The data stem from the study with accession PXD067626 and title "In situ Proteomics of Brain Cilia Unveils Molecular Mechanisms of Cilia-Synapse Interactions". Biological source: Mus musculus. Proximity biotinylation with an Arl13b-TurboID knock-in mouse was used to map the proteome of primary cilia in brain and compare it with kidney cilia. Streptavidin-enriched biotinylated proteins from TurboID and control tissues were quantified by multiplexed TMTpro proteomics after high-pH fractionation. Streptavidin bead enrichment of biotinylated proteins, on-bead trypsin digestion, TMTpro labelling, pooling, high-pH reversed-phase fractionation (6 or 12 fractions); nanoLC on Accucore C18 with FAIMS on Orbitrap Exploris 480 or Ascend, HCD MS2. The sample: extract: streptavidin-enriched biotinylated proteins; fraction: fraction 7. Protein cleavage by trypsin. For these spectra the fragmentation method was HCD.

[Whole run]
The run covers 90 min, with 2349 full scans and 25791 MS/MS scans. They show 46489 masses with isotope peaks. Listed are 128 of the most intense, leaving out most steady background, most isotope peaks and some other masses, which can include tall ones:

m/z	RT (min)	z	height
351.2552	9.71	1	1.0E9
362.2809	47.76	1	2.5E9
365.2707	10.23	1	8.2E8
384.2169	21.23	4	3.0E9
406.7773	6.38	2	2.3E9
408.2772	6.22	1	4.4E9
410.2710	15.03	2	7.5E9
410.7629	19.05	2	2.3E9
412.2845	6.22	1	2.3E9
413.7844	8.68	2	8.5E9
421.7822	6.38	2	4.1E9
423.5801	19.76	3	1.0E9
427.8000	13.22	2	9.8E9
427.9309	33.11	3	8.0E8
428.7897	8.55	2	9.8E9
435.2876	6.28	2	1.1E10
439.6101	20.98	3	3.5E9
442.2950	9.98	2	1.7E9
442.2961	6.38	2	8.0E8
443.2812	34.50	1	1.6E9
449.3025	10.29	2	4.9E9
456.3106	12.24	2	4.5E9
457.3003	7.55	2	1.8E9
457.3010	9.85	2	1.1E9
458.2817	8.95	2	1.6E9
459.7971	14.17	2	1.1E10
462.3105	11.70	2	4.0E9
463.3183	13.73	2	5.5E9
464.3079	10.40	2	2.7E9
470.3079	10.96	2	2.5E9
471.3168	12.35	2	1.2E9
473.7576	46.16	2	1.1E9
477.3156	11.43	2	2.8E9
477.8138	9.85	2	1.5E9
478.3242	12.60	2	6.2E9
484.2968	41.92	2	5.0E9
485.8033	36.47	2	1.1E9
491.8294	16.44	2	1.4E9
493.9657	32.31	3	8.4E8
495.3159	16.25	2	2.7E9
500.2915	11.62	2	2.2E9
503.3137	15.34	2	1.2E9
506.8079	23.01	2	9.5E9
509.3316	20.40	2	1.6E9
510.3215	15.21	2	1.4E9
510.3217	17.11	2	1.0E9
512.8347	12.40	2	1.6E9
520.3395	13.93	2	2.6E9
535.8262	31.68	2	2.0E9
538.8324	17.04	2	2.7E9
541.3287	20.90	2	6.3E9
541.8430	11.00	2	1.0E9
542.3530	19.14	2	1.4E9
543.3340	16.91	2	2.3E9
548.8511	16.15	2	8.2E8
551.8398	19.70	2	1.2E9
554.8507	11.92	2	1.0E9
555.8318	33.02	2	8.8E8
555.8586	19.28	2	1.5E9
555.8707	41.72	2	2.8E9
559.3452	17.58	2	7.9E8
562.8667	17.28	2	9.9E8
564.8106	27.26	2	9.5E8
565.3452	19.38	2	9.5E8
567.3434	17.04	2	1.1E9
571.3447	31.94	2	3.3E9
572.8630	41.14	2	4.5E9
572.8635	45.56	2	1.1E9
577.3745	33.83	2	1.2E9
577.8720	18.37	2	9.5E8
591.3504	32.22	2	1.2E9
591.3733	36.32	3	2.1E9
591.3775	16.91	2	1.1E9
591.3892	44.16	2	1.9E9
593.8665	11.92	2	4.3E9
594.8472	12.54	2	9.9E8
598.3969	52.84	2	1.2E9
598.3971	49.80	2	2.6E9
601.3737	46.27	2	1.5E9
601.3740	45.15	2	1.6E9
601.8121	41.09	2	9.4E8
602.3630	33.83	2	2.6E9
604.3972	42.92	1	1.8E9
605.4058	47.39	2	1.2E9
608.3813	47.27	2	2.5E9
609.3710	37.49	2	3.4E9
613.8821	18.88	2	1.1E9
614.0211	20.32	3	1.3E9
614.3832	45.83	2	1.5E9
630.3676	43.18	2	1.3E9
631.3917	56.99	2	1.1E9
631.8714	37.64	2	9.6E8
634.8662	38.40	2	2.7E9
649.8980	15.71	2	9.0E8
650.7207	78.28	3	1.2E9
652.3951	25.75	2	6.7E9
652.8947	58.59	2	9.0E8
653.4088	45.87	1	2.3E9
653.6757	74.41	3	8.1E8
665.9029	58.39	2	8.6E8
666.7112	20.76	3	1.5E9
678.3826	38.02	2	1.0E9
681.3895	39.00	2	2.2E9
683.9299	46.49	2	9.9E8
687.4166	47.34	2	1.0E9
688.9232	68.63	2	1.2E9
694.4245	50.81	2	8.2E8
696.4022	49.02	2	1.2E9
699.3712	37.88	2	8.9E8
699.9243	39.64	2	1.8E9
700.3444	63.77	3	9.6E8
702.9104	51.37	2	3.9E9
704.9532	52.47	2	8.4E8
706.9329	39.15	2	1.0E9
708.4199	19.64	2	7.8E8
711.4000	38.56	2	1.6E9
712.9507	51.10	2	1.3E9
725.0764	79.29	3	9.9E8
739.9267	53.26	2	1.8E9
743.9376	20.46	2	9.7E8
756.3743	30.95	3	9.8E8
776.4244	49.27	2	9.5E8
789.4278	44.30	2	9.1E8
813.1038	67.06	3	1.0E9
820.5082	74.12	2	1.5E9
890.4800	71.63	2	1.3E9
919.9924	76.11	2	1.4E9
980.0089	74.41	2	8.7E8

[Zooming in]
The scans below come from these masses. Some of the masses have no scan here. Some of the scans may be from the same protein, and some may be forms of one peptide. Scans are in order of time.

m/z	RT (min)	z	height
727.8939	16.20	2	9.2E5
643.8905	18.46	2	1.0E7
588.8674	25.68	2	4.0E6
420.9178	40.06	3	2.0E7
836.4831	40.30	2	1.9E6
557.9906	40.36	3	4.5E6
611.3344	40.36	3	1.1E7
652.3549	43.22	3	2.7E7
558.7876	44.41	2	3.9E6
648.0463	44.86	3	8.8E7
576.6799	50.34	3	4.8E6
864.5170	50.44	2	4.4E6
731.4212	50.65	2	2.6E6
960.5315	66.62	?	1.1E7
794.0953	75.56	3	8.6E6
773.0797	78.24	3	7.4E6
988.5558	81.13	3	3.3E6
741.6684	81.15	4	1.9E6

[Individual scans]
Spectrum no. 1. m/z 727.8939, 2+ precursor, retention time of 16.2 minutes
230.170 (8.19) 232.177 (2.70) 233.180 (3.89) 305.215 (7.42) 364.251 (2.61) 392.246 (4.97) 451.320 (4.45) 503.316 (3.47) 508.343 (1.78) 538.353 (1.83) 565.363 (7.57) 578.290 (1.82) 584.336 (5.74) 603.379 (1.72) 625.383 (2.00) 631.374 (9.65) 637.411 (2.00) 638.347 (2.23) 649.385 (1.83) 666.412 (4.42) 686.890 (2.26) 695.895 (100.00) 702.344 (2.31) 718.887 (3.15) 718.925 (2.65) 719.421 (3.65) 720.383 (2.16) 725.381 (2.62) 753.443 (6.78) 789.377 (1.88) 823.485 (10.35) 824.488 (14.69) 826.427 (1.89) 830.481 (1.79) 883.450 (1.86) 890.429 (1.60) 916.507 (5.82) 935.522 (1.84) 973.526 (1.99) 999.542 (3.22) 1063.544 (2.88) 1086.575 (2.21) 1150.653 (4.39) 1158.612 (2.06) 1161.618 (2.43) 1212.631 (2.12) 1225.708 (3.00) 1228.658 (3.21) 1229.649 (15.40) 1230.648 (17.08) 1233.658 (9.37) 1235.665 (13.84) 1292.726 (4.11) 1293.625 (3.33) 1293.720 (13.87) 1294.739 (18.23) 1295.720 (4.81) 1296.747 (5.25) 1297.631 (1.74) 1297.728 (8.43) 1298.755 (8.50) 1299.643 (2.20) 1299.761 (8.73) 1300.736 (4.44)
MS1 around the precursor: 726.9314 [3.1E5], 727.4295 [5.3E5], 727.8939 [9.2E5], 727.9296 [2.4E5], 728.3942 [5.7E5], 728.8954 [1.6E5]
Fragment annotation: 451.320 y1, 508.343 y2, 565.363 y3, 666.412 y4, 753.443 y5, 916.507 y6, 1063.544 y7, 392.246 b1, 702.344 b3, 789.377 b4, 890.429 b5, 649.385 y4-NH3, 999.542 y7-CH4SO, 638.347 b3-CH4SO, 725.381 b4-CH4SO, 826.427 b5-CH4SO, 883.450 b6-CH4SO, 364.251 a1, 695.895 p-CH4SO++, 718.887 p-H2O++, 305.215 whole tag
Best match: (tmtpro)-SM(ox)YSTGGK(tmtpro) (prob. 90%)
From: Tripartite motif-containing protein 3 (Trim3, Q9R1R2)

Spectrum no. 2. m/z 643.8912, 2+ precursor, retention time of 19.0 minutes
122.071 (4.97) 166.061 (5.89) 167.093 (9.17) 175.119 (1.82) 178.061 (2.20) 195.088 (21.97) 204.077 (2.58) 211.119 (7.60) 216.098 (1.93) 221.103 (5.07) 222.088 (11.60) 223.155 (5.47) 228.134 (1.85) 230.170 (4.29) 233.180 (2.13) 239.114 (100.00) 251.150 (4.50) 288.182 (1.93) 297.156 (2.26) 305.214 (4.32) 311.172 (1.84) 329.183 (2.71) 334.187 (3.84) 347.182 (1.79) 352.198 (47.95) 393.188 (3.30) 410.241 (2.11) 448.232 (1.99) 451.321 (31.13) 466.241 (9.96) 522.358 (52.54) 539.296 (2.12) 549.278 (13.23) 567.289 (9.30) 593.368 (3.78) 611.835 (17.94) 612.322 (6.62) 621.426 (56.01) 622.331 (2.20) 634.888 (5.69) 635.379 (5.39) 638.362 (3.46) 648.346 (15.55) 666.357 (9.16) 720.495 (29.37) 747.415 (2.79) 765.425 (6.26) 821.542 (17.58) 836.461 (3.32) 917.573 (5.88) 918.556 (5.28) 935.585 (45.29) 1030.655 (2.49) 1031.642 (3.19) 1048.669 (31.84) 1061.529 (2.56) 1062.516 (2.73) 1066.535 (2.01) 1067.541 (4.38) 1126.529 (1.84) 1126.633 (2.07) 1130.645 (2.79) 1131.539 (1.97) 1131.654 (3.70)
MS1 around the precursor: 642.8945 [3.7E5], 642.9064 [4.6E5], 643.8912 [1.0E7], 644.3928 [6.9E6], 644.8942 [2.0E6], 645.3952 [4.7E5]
Fragment annotation: 451.321 y1, 522.358 y2, 621.426 y3, 720.495 y4, 821.542 y5, 935.585 y6, 1048.669 y7, 593.368 y8++, 239.114 b2, 352.198 b3, 466.241 b4, 567.289 b5, 666.357 b6, 765.425 b7, 836.461 b8, 917.573 y6-H2O, 918.556 y6-NH3, 1030.655 y7-H2O, 1031.642 y7-NH3, 221.103 b2-H2O, 334.187 b3-H2O, 448.232 b4-H2O, 549.278 b5-H2O, 648.346 b6-H2O, 747.415 b7-H2O, 211.119 a2, 539.296 a5, 638.362 a6, 634.888 p-H2O++, 635.379 p-NH3++, 216.098 NT internal, 223.155 HI-CO internal, 228.134 IN internal, 251.150 HI internal, 311.172 INT-H2O internal, 329.183 INT internal, 305.214 whole tag
Best match: THINTVVAK(tmtpro) (prob. 99%)
From: Reticulon-1 (Rtn1, Q8K0T0)

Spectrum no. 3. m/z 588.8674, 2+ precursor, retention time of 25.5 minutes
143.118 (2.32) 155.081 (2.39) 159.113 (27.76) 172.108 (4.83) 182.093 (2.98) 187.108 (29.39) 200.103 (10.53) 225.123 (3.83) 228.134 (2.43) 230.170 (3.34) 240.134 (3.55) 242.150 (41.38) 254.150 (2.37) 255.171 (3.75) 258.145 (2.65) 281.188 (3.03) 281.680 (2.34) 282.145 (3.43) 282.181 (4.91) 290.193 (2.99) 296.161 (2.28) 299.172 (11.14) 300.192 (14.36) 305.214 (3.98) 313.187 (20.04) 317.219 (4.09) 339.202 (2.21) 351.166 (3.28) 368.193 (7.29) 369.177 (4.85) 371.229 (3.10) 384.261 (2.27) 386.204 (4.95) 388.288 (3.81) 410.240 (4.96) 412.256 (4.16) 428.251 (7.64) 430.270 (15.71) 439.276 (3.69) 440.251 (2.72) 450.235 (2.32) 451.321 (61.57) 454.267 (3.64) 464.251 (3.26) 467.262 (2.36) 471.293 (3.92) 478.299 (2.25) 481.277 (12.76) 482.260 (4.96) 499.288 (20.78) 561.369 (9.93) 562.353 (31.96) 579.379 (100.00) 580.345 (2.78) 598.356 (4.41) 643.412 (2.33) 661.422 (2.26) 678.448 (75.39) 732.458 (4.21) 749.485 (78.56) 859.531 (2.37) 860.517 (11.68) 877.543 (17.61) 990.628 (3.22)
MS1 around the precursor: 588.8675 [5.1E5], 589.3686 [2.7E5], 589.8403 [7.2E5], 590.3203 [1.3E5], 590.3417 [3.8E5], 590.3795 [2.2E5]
Fragment annotation: 451.321 y1, 579.379 y2, 678.448 y3, 749.485 y4, 877.543 y5, 439.276 y5++, 990.628 y6, 187.108 b2, 300.192 b3, 428.251 b4, 499.288 b5, 598.356 b6, 561.369 y2-H2O, 562.353 y2-NH3, 661.422 y3-NH3, 732.458 y4-NH3, 860.517 y5-NH3, 282.181 b3-H2O, 410.240 b4-H2O, 481.277 b5-H2O, 482.260 b5-NH3, 159.113 a2, 471.293 a5, 172.108 QA-CO internal, 200.103 QA internal, 228.134 VQ internal, 242.150 LQ internal, 299.172 QAV internal, 313.187 LQA internal, 412.256 VLQA internal, 305.214 whole tag
Best match: SVLQAVQK(tmtpro) (prob. 70%) / SVIQAVQK(tmtpro) (prob. 30%)
Leucine and isoleucine cannot be told apart here.
From: Reticulon-1 (Rtn1, Q8K0T0) (or a close relative)

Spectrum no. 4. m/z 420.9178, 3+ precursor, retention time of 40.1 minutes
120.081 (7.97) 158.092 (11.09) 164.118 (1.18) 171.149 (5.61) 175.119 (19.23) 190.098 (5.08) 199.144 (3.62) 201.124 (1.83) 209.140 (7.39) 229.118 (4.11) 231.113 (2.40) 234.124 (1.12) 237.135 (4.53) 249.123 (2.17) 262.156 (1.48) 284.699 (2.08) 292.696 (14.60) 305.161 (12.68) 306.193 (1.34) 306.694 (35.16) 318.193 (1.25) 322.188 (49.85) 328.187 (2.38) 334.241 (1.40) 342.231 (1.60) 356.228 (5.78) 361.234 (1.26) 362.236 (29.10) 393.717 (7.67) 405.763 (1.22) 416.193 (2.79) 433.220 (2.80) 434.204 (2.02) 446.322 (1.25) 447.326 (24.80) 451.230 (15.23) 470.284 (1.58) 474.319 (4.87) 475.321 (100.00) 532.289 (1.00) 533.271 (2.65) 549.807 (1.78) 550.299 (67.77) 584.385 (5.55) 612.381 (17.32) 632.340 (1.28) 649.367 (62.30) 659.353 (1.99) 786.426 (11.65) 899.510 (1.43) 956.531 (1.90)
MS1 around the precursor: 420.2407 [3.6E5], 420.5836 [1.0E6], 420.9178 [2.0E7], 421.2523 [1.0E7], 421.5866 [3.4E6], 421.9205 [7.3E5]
Fragment annotation: 175.119 y1, 322.188 y2, 451.230 y3, 550.299 y4, 649.367 y5, 786.426 y6, 393.717 y6++, 899.510 y7, 362.236 b1, 475.321 b2, 612.381 b3, 306.694 b3++, 356.228 b4++, 405.763 b5++, 470.284 b6++, 158.092 y1-NH3, 305.161 y2-NH3, 433.220 y3-H2O, 434.204 y3-NH3, 532.289 y4-H2O, 533.271 y4-NH3, 632.340 y5-NH3, 334.241 a1, 447.326 a2, 584.385 a3, 171.149 VV-CO internal, 199.144 VV internal, 201.124 VE-CO internal, 209.140 HV-CO internal, 229.118 VE internal, 237.135 HV internal, 328.187 VVE internal, 120.081 Imm-F
Best match: (tmtpro)-GLHVVEFR (prob. 99%)
From: Small ribosomal subunit protein uS5m (Mrps5, Q99N87)

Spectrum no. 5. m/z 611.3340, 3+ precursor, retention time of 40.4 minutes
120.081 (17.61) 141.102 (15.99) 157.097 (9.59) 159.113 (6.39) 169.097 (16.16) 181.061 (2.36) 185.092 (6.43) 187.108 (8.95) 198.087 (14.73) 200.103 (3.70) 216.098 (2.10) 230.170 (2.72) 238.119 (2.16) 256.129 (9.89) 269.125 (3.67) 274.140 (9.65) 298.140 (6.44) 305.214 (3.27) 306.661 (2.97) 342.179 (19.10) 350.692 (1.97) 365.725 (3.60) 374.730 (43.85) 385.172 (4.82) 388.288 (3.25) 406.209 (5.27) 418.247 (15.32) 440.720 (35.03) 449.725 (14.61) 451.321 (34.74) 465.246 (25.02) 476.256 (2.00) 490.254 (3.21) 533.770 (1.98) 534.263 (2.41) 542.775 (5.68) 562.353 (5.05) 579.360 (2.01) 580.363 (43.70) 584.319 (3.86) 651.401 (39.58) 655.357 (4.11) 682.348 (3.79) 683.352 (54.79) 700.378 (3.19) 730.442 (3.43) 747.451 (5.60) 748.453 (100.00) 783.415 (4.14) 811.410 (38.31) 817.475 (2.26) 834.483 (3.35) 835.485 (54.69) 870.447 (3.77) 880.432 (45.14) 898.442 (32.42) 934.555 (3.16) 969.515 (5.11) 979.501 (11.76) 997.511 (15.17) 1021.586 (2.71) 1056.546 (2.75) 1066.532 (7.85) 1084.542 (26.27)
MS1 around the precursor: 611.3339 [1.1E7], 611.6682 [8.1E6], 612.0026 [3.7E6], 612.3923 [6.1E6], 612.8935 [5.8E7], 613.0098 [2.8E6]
Fragment annotation: 451.321 y1, 580.363 y2, 651.401 y3, 748.453 y4, 374.730 y4++, 835.485 y5, 418.247 y5++, 934.555 y6, 1021.586 y7, 465.246 b1, 683.352 b3, 811.410 b4, 898.442 b5, 997.511 b6, 1084.542 b7, 562.353 y2-H2O, 730.442 y4-H2O, 365.725 y4-H2O++, 817.475 y5-H2O, 880.432 b5-H2O, 979.501 b6-H2O, 1066.532 b7-H2O, 584.319 a2, 655.357 a3, 783.415 a4, 870.447 a5, 969.515 a6, 1056.546 a7, 141.102 PA-CO internal, 157.097 SP-CO internal, 159.113 SV-CO internal, 169.097 PA internal, 185.092 SP internal, 187.108 SV internal, 198.087 QS-H2O internal, 200.103 AQ internal, 216.098 QS internal, 238.119 SPA-H2O internal, 256.129 SPA internal, 274.140 SVS internal, 298.140 PAE internal, 385.172 SPAE internal, 120.081 Imm-F, 305.214 whole tag
Best match: (tmtpro)-C(cam)FAQSVSPAEK(tmtpro) (prob. 99%)
From: Fascin (Fscn1, Q61553)

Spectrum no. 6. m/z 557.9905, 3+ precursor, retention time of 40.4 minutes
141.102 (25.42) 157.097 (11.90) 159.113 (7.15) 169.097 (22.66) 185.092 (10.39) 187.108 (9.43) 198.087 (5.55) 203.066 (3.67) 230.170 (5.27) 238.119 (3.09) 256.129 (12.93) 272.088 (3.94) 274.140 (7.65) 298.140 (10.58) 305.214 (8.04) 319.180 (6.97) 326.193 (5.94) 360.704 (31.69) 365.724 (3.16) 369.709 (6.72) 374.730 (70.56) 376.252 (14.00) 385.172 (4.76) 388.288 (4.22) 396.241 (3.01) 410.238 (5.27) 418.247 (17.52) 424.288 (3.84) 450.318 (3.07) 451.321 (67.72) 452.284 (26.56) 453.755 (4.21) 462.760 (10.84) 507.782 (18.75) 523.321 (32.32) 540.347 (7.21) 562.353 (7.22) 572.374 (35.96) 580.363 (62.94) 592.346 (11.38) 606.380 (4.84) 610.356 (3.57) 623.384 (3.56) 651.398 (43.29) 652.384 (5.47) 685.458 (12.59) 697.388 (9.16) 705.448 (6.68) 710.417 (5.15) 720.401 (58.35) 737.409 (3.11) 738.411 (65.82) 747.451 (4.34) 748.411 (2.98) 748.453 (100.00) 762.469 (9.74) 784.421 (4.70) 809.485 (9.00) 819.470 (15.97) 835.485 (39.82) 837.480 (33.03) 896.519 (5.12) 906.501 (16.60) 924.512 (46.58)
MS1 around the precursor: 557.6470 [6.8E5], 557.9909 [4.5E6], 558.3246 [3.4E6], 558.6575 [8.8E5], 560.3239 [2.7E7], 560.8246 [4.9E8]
Relative to scan 5, the neutral mass is about 160.03 Da lighter. The two peak together, so the shorter may have broken off the longer in the ion source. Recurring here: scan 5's y1, y2, y3, y4, y4++, y5 and y5++. Moved by the same mass: that scan's b3 to 523.321 (b2 here), b5 to 738.411 (b4 here), b6 to 837.480 (b5 here), b7 to 924.512 (b6 here).
Fragment annotation: 451.321 y1, 580.363 y2, 651.398 y3, 748.453 y4, 374.730 y4++, 835.485 y5, 418.247 y5++, 452.284 b1, 523.321 b2, 738.411 b4, 837.480 b5, 924.512 b6, 562.353 y2-H2O, 365.724 y4-H2O++, 720.401 b4-H2O, 819.470 b5-H2O, 906.501 b6-H2O, 424.288 a1, 623.384 a3, 710.417 a4, 809.485 a5, 896.519 a6, 141.102 PA-CO internal, 157.097 SP-CO internal, 159.113 SV-CO internal, 169.097 PA internal, 185.092 SP internal, 187.108 SV internal, 238.119 SPA-H2O internal, 256.129 SPA internal, 274.140 SVS internal, 298.140 PAE internal, 385.172 SPAE internal, 305.214 whole tag
Best match: (tmtpro)-FAQSVSPAEK(tmtpro) (prob. 99%)
From: Fascin (Fscn1, Q61553)

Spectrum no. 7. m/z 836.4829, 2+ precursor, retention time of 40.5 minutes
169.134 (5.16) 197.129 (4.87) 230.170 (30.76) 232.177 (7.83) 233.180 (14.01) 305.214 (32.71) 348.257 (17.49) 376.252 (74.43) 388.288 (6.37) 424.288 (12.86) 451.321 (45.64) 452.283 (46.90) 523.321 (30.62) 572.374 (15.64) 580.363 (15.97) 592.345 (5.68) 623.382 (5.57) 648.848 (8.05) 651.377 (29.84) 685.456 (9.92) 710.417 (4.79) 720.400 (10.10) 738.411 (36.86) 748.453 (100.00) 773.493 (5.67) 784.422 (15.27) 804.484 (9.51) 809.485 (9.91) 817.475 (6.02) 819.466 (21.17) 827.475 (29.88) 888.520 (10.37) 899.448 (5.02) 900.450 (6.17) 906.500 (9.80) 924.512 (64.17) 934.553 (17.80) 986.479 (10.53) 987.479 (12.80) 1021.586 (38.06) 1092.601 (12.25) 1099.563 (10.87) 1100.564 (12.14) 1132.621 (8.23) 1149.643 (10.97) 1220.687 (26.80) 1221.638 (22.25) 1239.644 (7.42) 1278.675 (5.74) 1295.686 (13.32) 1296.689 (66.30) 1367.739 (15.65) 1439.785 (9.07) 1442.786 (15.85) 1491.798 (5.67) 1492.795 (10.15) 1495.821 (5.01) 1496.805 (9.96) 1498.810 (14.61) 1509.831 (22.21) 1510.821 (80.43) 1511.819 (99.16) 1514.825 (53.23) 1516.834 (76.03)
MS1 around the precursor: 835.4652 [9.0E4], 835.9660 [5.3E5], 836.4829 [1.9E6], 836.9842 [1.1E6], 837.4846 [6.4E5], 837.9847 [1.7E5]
Same neutral mass as scan 6, in a different charge state and at about the same time. Shared peaks include that scan's b1, b2, b4, b6, y1, y2 and y4.
Fragment annotation: 451.321 y1, 580.363 y2, 748.453 y4, 934.553 y6, 1021.586 y7, 1149.643 y8, 1220.687 y9, 452.283 b1, 523.321 b2, 651.377 b3, 738.411 b4, 924.512 b6, 1092.601 b8, 1221.638 b9, 817.475 y5-H2O, 1132.621 y8-NH3, 720.400 b4-H2O, 819.466 b5-H2O, 906.500 b6-H2O, 424.288 a1, 623.382 a3, 710.417 a4, 827.475 p-H2O++, 305.214 whole tag
Best match: (tmtpro)-FAQSVSPAEK(tmtpro) (prob. 99%)
From: Fascin (Fscn1, Q61553)

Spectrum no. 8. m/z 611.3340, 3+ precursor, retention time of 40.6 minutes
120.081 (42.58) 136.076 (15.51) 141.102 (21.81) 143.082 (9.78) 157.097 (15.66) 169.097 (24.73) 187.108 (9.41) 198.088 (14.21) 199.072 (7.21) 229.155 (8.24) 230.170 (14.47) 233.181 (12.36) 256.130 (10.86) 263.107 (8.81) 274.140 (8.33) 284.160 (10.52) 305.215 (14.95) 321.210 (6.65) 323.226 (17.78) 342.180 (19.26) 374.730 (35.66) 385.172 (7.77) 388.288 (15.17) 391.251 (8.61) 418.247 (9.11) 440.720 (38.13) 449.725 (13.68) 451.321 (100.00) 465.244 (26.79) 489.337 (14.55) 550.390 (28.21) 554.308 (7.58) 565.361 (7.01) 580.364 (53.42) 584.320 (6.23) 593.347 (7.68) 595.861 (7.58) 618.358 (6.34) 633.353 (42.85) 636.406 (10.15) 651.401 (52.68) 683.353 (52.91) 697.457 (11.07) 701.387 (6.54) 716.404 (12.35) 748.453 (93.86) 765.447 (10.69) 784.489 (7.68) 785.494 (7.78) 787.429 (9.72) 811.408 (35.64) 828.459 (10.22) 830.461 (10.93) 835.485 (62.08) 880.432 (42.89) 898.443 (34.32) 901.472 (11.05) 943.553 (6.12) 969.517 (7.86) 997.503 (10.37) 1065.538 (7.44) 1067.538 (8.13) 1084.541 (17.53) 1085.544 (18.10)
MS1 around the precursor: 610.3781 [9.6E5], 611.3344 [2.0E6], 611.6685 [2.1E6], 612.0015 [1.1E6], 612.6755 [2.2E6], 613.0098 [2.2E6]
The same precursor as scan 5 and at about the same time. Recurring here: that scan's b7, y1, y2, y3, y4, y4++, y5 and y5++.
Fragment annotation: 451.321 y1, 580.364 y2, 651.401 y3, 748.453 y4, 374.730 y4++, 835.485 y5, 418.247 y5++, 465.244 b1, 683.353 b3, 811.408 b4, 898.443 b5, 997.503 b6, 1084.541 b7, 880.432 b5-H2O, 584.320 a2, 969.517 a6, 141.102 PA-CO internal, 169.097 PA internal, 187.108 SV internal, 256.130 SPA internal, 274.140 SVS internal, 284.160 VSP internal, 385.172 SPAE internal, 120.081 Imm-F, 305.215 whole tag, 1085.544 b7 isotope
Best match: (tmtpro)-C(cam)FAQSVSPAEK(tmtpro) (prob. 99%)
From: Fascin (Fscn1, Q61553)

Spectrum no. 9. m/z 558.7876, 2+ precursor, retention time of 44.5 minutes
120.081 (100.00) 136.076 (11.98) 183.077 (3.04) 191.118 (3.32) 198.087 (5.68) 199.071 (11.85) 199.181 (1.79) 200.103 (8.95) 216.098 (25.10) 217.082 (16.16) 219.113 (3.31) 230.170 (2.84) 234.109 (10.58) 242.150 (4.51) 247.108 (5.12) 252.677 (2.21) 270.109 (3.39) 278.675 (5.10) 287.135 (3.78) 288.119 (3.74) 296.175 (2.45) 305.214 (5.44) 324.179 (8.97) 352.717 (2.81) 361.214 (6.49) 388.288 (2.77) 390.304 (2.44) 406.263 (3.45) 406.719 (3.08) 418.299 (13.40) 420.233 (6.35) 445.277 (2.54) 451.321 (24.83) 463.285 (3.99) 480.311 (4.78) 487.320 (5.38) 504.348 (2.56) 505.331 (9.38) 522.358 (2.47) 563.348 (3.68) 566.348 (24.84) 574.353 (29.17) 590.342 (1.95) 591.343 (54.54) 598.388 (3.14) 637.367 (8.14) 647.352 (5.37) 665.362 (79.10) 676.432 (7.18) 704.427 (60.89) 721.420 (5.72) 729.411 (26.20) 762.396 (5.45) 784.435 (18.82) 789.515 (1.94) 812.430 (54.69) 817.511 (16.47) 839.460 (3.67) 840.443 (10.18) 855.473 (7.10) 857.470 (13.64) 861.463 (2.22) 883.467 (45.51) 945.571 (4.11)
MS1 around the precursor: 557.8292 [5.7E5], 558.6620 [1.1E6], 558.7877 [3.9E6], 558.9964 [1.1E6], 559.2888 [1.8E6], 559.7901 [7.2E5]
Fragment annotation: 234.109 y2, 418.299 b1, 505.331 b2, 665.362 b3, 812.430 b4, 883.467 b5, 216.098 y2-H2O, 217.082 y2-NH3, 287.135 y3-H2O, 288.119 y3-NH3, 487.320 b2-H2O, 647.352 b3-H2O, 390.304 a1, 637.367 a3, 784.435 a4, 855.473 a5, 191.118 FA-CO internal, 200.103 AQ internal, 219.113 FA internal, 120.081 Imm-F, 305.214 whole tag
Best match: (tmtpro)-LSC(cam)FAQS (prob. 95%)
From: Fascin (Fscn1, Q61553)

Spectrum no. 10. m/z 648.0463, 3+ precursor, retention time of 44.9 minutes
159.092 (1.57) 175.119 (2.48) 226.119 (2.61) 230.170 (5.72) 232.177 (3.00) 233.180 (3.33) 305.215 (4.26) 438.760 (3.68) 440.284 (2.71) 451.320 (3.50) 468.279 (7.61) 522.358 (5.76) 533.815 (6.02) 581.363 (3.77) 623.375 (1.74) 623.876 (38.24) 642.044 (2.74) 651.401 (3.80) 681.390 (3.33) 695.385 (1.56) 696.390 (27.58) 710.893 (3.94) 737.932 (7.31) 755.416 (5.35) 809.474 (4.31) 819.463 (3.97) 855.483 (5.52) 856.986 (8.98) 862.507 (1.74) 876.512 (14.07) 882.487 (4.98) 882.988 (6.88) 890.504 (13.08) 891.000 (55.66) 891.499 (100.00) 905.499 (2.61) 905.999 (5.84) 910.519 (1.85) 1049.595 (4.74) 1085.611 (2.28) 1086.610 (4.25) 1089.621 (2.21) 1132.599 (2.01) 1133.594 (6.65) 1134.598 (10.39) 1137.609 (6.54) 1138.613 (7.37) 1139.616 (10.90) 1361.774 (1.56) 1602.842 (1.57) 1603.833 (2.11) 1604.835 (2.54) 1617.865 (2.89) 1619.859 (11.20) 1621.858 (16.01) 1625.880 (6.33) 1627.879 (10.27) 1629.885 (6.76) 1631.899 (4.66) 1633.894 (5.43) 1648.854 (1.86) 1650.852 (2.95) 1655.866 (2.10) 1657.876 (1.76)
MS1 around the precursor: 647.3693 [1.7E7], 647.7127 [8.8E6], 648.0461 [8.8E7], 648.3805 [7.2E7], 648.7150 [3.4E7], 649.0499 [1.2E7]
Fragment annotation: 451.320 y1, 522.358 y2, 651.401 y3, 876.512 y5, 438.760 y5++, 623.876 y8++, 1361.774 y9, 681.390 y9++, 737.932 y10++, 468.279 b1, 581.363 b2, 696.390 b3, 809.474 b4, 910.519 b5, 533.815 b6++, 710.893 b9++, 1049.595 b6-NH3, 440.284 a1, 642.044 p-H2O+++, 305.215 whole tag
Best match: (tmtpro)-YIDITRPQEAK(tmtpro) (prob. 99%)
From: Reticulon-1 (Rtn1, Q8K0T0)

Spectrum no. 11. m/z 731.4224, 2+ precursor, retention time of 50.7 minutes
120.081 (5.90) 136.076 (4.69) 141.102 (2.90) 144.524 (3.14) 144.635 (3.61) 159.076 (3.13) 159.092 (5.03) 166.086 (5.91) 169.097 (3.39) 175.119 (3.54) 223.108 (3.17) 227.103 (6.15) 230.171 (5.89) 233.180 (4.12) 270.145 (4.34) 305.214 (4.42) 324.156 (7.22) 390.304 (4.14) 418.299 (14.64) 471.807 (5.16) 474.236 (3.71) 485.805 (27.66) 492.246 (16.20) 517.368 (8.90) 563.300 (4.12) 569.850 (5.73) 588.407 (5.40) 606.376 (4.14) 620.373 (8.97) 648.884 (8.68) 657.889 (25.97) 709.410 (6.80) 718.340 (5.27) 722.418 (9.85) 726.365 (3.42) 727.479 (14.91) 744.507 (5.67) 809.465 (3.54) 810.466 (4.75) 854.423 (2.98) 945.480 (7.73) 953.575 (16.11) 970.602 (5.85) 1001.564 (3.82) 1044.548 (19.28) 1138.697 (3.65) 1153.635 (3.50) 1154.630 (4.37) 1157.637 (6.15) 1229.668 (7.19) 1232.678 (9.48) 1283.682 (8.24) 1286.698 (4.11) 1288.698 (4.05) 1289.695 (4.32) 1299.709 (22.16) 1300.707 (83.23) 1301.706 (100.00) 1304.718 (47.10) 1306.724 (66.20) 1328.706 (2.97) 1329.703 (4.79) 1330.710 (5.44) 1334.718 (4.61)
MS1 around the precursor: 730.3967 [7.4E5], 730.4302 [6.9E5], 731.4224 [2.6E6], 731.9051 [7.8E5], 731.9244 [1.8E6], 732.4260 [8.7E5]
Fragment annotation: 166.086 y1, 223.108 y2, 324.156 y3, 492.246 y5, 718.340 y7, 945.480 y9, 1044.548 y10, 418.299 b1, 517.368 b2, 588.407 b3, 744.507 b4, 970.602 b6, 485.805 b6++, 1138.697 b8, 569.850 b8++, 620.373 b9++, 648.884 b10++, 474.236 y5-H2O, 727.479 b4-NH3, 953.575 b6-NH3, 390.304 a1, 722.418 p-H2O++, 270.145 PAT internal, 120.081 Imm-F, 305.214 whole tag
Best match: (tmtpro)-LVARPEPATGF (prob. 99%)
From: Fascin (Fscn1, Q61553)

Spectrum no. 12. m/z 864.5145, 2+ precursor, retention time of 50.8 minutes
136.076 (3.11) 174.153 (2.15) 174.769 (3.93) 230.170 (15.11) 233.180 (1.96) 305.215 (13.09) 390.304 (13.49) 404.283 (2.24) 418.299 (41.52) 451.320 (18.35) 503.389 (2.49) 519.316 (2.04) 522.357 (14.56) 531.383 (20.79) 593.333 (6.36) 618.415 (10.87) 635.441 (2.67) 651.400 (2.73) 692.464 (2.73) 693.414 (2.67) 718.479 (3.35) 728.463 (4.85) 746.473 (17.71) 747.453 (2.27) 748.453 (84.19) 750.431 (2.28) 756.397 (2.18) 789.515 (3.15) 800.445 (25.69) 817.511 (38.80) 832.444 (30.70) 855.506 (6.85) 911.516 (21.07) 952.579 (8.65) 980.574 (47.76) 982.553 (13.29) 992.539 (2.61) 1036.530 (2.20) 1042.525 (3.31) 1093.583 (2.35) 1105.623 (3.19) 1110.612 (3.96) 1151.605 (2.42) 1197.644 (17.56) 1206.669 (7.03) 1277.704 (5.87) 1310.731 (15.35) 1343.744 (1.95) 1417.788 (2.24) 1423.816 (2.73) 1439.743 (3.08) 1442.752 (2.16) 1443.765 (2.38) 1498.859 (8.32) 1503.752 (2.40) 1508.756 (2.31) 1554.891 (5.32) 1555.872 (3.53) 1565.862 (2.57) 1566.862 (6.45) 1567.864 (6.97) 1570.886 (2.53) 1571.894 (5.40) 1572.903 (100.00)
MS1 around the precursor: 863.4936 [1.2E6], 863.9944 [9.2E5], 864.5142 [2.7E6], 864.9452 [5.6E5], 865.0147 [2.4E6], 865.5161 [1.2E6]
Fragment annotation: 451.320 y1, 522.357 y2, 651.400 y3, 748.453 y4, 911.516 y5, 982.553 y6, 1110.612 y7, 1197.644 y8, 1310.731 y9, 418.299 b1, 531.383 b2, 618.415 b3, 746.473 b4, 817.511 b5, 980.574 b6, 1206.669 b8, 1277.704 b9, 1093.583 y7-NH3, 728.463 b4-H2O, 390.304 a1, 503.389 a2, 718.479 a4, 789.515 a5, 952.579 a6, 855.506 p-H2O++, 136.076 Imm-Y, 305.215 whole tag
Best match: (tmtpro)-IISQAYPEAK(tmtpro) (prob. 99%)
From: Prolactin (Prl, P06879)

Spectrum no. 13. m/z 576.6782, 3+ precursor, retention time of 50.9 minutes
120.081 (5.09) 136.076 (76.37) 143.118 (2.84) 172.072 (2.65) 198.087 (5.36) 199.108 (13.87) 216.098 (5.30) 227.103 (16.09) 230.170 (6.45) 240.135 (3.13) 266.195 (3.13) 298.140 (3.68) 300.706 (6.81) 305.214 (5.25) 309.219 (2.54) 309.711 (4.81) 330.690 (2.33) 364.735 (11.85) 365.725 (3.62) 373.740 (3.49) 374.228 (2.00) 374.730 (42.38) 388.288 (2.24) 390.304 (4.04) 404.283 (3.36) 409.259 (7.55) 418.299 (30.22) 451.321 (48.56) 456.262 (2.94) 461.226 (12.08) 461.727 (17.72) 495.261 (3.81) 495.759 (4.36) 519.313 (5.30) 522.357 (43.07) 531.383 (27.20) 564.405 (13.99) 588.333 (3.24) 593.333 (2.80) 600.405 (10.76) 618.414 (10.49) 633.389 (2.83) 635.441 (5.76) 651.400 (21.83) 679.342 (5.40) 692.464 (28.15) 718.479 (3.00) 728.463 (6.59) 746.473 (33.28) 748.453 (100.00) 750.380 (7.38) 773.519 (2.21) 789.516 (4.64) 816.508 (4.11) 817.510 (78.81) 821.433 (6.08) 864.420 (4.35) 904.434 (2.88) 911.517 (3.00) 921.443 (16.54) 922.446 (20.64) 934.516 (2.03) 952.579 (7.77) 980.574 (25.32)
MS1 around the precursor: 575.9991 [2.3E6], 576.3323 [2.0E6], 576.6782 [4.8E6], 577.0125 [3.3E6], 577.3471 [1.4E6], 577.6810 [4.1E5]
The same neutral mass as scan 12, in a different charge state and at about the same time. Recurring here: scan 12's b4, b5, b6, y1, y2, y3, y4 and y5.
Fragment annotation: 451.321 y1, 522.357 y2, 651.400 y3, 748.453 y4, 374.730 y4++, 911.517 y5, 456.262 y5++, 418.299 b1, 531.383 b2, 618.414 b3, 746.473 b4, 817.510 b5, 980.574 b6, 633.389 y3-H2O, 365.725 y4-H2O++, 600.405 b3-H2O, 728.463 b4-H2O, 390.304 a1, 718.479 a4, 789.516 a5, 952.579 a6, 198.087 SQ-H2O internal, 199.108 PE-CO internal, 216.098 SQ internal, 227.103 PE internal, 298.140 PEA internal, 136.076 Imm-Y, 305.214 whole tag
Best match: (tmtpro)-IISQAYPEAK(tmtpro) (prob. 99%)
From: Prolactin (Prl, P06879)

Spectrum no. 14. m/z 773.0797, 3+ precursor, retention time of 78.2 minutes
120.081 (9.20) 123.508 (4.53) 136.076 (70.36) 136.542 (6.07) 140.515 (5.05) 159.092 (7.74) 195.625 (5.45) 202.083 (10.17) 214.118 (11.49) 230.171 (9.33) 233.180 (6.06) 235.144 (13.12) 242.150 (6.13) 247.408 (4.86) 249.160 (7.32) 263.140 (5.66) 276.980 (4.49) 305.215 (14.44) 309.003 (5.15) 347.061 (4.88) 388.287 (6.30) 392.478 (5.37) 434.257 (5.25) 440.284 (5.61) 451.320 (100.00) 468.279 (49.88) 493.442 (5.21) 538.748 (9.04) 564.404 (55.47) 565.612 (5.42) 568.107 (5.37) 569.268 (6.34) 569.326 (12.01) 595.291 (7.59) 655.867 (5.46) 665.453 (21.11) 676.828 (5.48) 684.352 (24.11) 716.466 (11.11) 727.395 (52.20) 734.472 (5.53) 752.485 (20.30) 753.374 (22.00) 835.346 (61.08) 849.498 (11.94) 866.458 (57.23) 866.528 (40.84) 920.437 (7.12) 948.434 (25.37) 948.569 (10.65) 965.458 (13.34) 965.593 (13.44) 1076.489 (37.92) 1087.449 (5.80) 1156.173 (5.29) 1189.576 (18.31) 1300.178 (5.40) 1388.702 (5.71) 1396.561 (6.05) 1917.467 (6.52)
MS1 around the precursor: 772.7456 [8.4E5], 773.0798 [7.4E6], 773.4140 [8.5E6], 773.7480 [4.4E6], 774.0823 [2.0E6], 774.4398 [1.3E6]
Fragment annotation: 451.320 y1, 564.404 y2, 665.453 y3, 752.485 y4, 866.528 y5, 965.593 y6, 468.279 b1, 569.326 b2, 684.352 b3, 835.346 b4, 948.434 b5, 1076.489 b6, 1189.576 b7, 734.472 y4-H2O, 849.498 y5-NH3, 948.569 y6-NH3, 440.284 a1, 920.437 a5, 202.083 NS internal, 214.118 VN internal, 235.144 YV-CO internal, 242.150 LQ internal, 263.140 YV internal, 136.076 Imm-Y, 305.215 whole tag
Best match: (tmtpro)-YTDC(triox)LQLYVNSTLK(tmtpro) (prob. 90%)
From: Reticulon-1 (Rtn1, Q8K0T0)

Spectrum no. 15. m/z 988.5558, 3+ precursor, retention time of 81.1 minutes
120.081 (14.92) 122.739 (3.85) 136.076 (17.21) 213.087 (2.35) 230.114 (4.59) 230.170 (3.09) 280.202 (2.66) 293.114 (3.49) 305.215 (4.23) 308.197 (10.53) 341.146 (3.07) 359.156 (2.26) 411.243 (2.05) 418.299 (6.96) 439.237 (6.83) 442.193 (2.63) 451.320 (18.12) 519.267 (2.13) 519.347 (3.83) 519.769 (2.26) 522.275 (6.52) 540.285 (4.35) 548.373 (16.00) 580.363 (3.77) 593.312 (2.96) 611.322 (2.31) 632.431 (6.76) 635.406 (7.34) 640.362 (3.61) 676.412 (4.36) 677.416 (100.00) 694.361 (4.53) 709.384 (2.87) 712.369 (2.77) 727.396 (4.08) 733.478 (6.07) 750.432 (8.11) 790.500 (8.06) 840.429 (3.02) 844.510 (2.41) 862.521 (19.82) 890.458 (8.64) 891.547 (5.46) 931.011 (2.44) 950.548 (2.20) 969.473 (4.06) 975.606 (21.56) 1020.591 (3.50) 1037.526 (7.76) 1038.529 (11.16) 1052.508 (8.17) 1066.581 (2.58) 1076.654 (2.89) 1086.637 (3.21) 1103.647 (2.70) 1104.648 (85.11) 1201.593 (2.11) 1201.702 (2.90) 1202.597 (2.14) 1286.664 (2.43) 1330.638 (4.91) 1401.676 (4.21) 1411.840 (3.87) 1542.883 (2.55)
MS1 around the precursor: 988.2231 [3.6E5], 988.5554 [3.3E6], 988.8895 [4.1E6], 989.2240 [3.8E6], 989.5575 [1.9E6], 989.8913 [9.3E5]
Fragment annotation: 451.320 y1, 580.363 y2, 677.416 y3, 790.500 y4, 891.547 y5, 1020.591 y6, 418.299 b1, 519.347 b2, 632.431 b3, 733.478 b4, 862.521 b5, 975.606 b6, 1104.648 b7, 1201.702 b8, 1411.840 b10, 1542.883 b11, 844.510 b5-H2O, 1086.637 b7-H2O, 1076.654 a7, 230.114 TQ internal, 308.197 PPL internal, 341.146 TQE-H2O internal, 359.156 TQE internal, 439.237 PPLM internal, 540.285 PPLMT internal, 611.322 PPLMTA internal, 305.215 whole tag
Best match: (tmtpro)-ITLTEIEPPLMTATQETIPEK(tmtpro) (prob. 99%)
From: Reticulon-1 (Rtn1, Q8K0T0)

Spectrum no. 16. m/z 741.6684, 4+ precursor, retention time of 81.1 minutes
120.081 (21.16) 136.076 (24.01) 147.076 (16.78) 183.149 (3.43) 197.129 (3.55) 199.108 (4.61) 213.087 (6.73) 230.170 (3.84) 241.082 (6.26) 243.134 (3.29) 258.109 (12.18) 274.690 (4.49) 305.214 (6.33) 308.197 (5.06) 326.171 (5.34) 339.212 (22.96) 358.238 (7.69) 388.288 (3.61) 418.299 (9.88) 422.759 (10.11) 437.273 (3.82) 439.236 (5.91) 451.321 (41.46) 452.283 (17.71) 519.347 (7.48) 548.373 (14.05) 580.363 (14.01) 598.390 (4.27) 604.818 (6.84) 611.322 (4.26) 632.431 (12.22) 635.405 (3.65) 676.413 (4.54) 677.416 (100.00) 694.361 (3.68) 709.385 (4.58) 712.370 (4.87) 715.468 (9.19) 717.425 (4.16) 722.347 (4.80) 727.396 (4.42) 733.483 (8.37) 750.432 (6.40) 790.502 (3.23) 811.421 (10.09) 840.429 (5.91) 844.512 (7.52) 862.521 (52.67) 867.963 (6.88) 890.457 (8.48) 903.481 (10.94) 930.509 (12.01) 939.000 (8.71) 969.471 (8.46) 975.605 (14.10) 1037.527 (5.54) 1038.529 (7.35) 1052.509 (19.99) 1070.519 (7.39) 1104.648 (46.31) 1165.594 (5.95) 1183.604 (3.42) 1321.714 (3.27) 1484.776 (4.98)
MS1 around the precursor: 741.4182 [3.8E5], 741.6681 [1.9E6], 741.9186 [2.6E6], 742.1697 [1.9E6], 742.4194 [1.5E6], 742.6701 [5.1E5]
Same neutral mass as scan 15, at another charge and at about the same time. Recurring here: that scan's b4, b5, b6, b7, y1, y2, y3 and y4.
Fragment annotation: 451.321 y1, 580.363 y2, 677.416 y3, 339.212 y3++, 790.502 y4, 930.509 y14++, 418.299 b1, 519.347 b2, 632.431 b3, 733.483 b4, 862.521 b5, 975.605 b6, 1104.648 b7, 437.273 y5-H2O++, 715.468 b4-H2O, 844.512 b5-H2O, 243.134 EI internal, 258.109 QE internal, 308.197 PPL internal, 439.236 PPLM internal, 611.322 PPLMTA internal, 305.214 whole tag
Best match: (tmtpro)-ITLTEIEPPLMTATQETIPEK(tmtpro) (prob. 99%)
From: Reticulon-1 (Rtn1, Q8K0T0)

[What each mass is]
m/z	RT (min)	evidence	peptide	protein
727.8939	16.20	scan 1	(tmtpro)-SM(ox)YSTGGK(tmtpro)	Trim3
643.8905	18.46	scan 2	THINTVVAK(tmtpro)	Rtn1
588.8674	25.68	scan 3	SVLQAVQK(tmtpro) (I or L uncertain)	Rtn1 (or a close relative)
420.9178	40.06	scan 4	(tmtpro)-GLHVVEFR	Mrps5
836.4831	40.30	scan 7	(tmtpro)-FAQSVSPAEK(tmtpro)	Fscn1
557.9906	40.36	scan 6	(tmtpro)-FAQSVSPAEK(tmtpro)	Fscn1
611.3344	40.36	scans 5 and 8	(tmtpro)-C(cam)FAQSVSPAEK(tmtpro)	Fscn1
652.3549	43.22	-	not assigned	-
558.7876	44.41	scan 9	(tmtpro)-LSC(cam)FAQS	Fscn1
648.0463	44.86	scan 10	(tmtpro)-YIDITRPQEAK(tmtpro)	Rtn1
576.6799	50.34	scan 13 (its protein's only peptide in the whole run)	(tmtpro)-IISQAYPEAK(tmtpro)	Prl (rests on one peptide)
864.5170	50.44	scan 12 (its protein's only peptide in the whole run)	(tmtpro)-IISQAYPEAK(tmtpro)	Prl (rests on one peptide)
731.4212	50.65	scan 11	(tmtpro)-LVARPEPATGF	Fscn1
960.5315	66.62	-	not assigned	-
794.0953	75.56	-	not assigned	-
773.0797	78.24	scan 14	(tmtpro)-YTDC(triox)LQLYVNSTLK(tmtpro)	Rtn1
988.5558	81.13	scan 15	(tmtpro)-ITLTEIEPPLMTATQETIPEK(tmtpro)	Rtn1
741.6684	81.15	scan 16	(tmtpro)-ITLTEIEPPLMTATQETIPEK(tmtpro)	Rtn1

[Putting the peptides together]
- Scans 2, 3, 10, 14, 15 and 16: 5 peptides of Reticulon-1 (Rtn1, Q8K0T0). These scans cover residues 196-206, 283-303, 647-654, 679-692 and 759-767 of its 780 residues. 1 of the peptides could also come from a close relative.
- Scans 5, 6, 7, 8, 9 and 11: 4 peptides of Fascin (Fscn1, Q61553). These scans cover residues 119-131 and 202-212 of its 493 residues.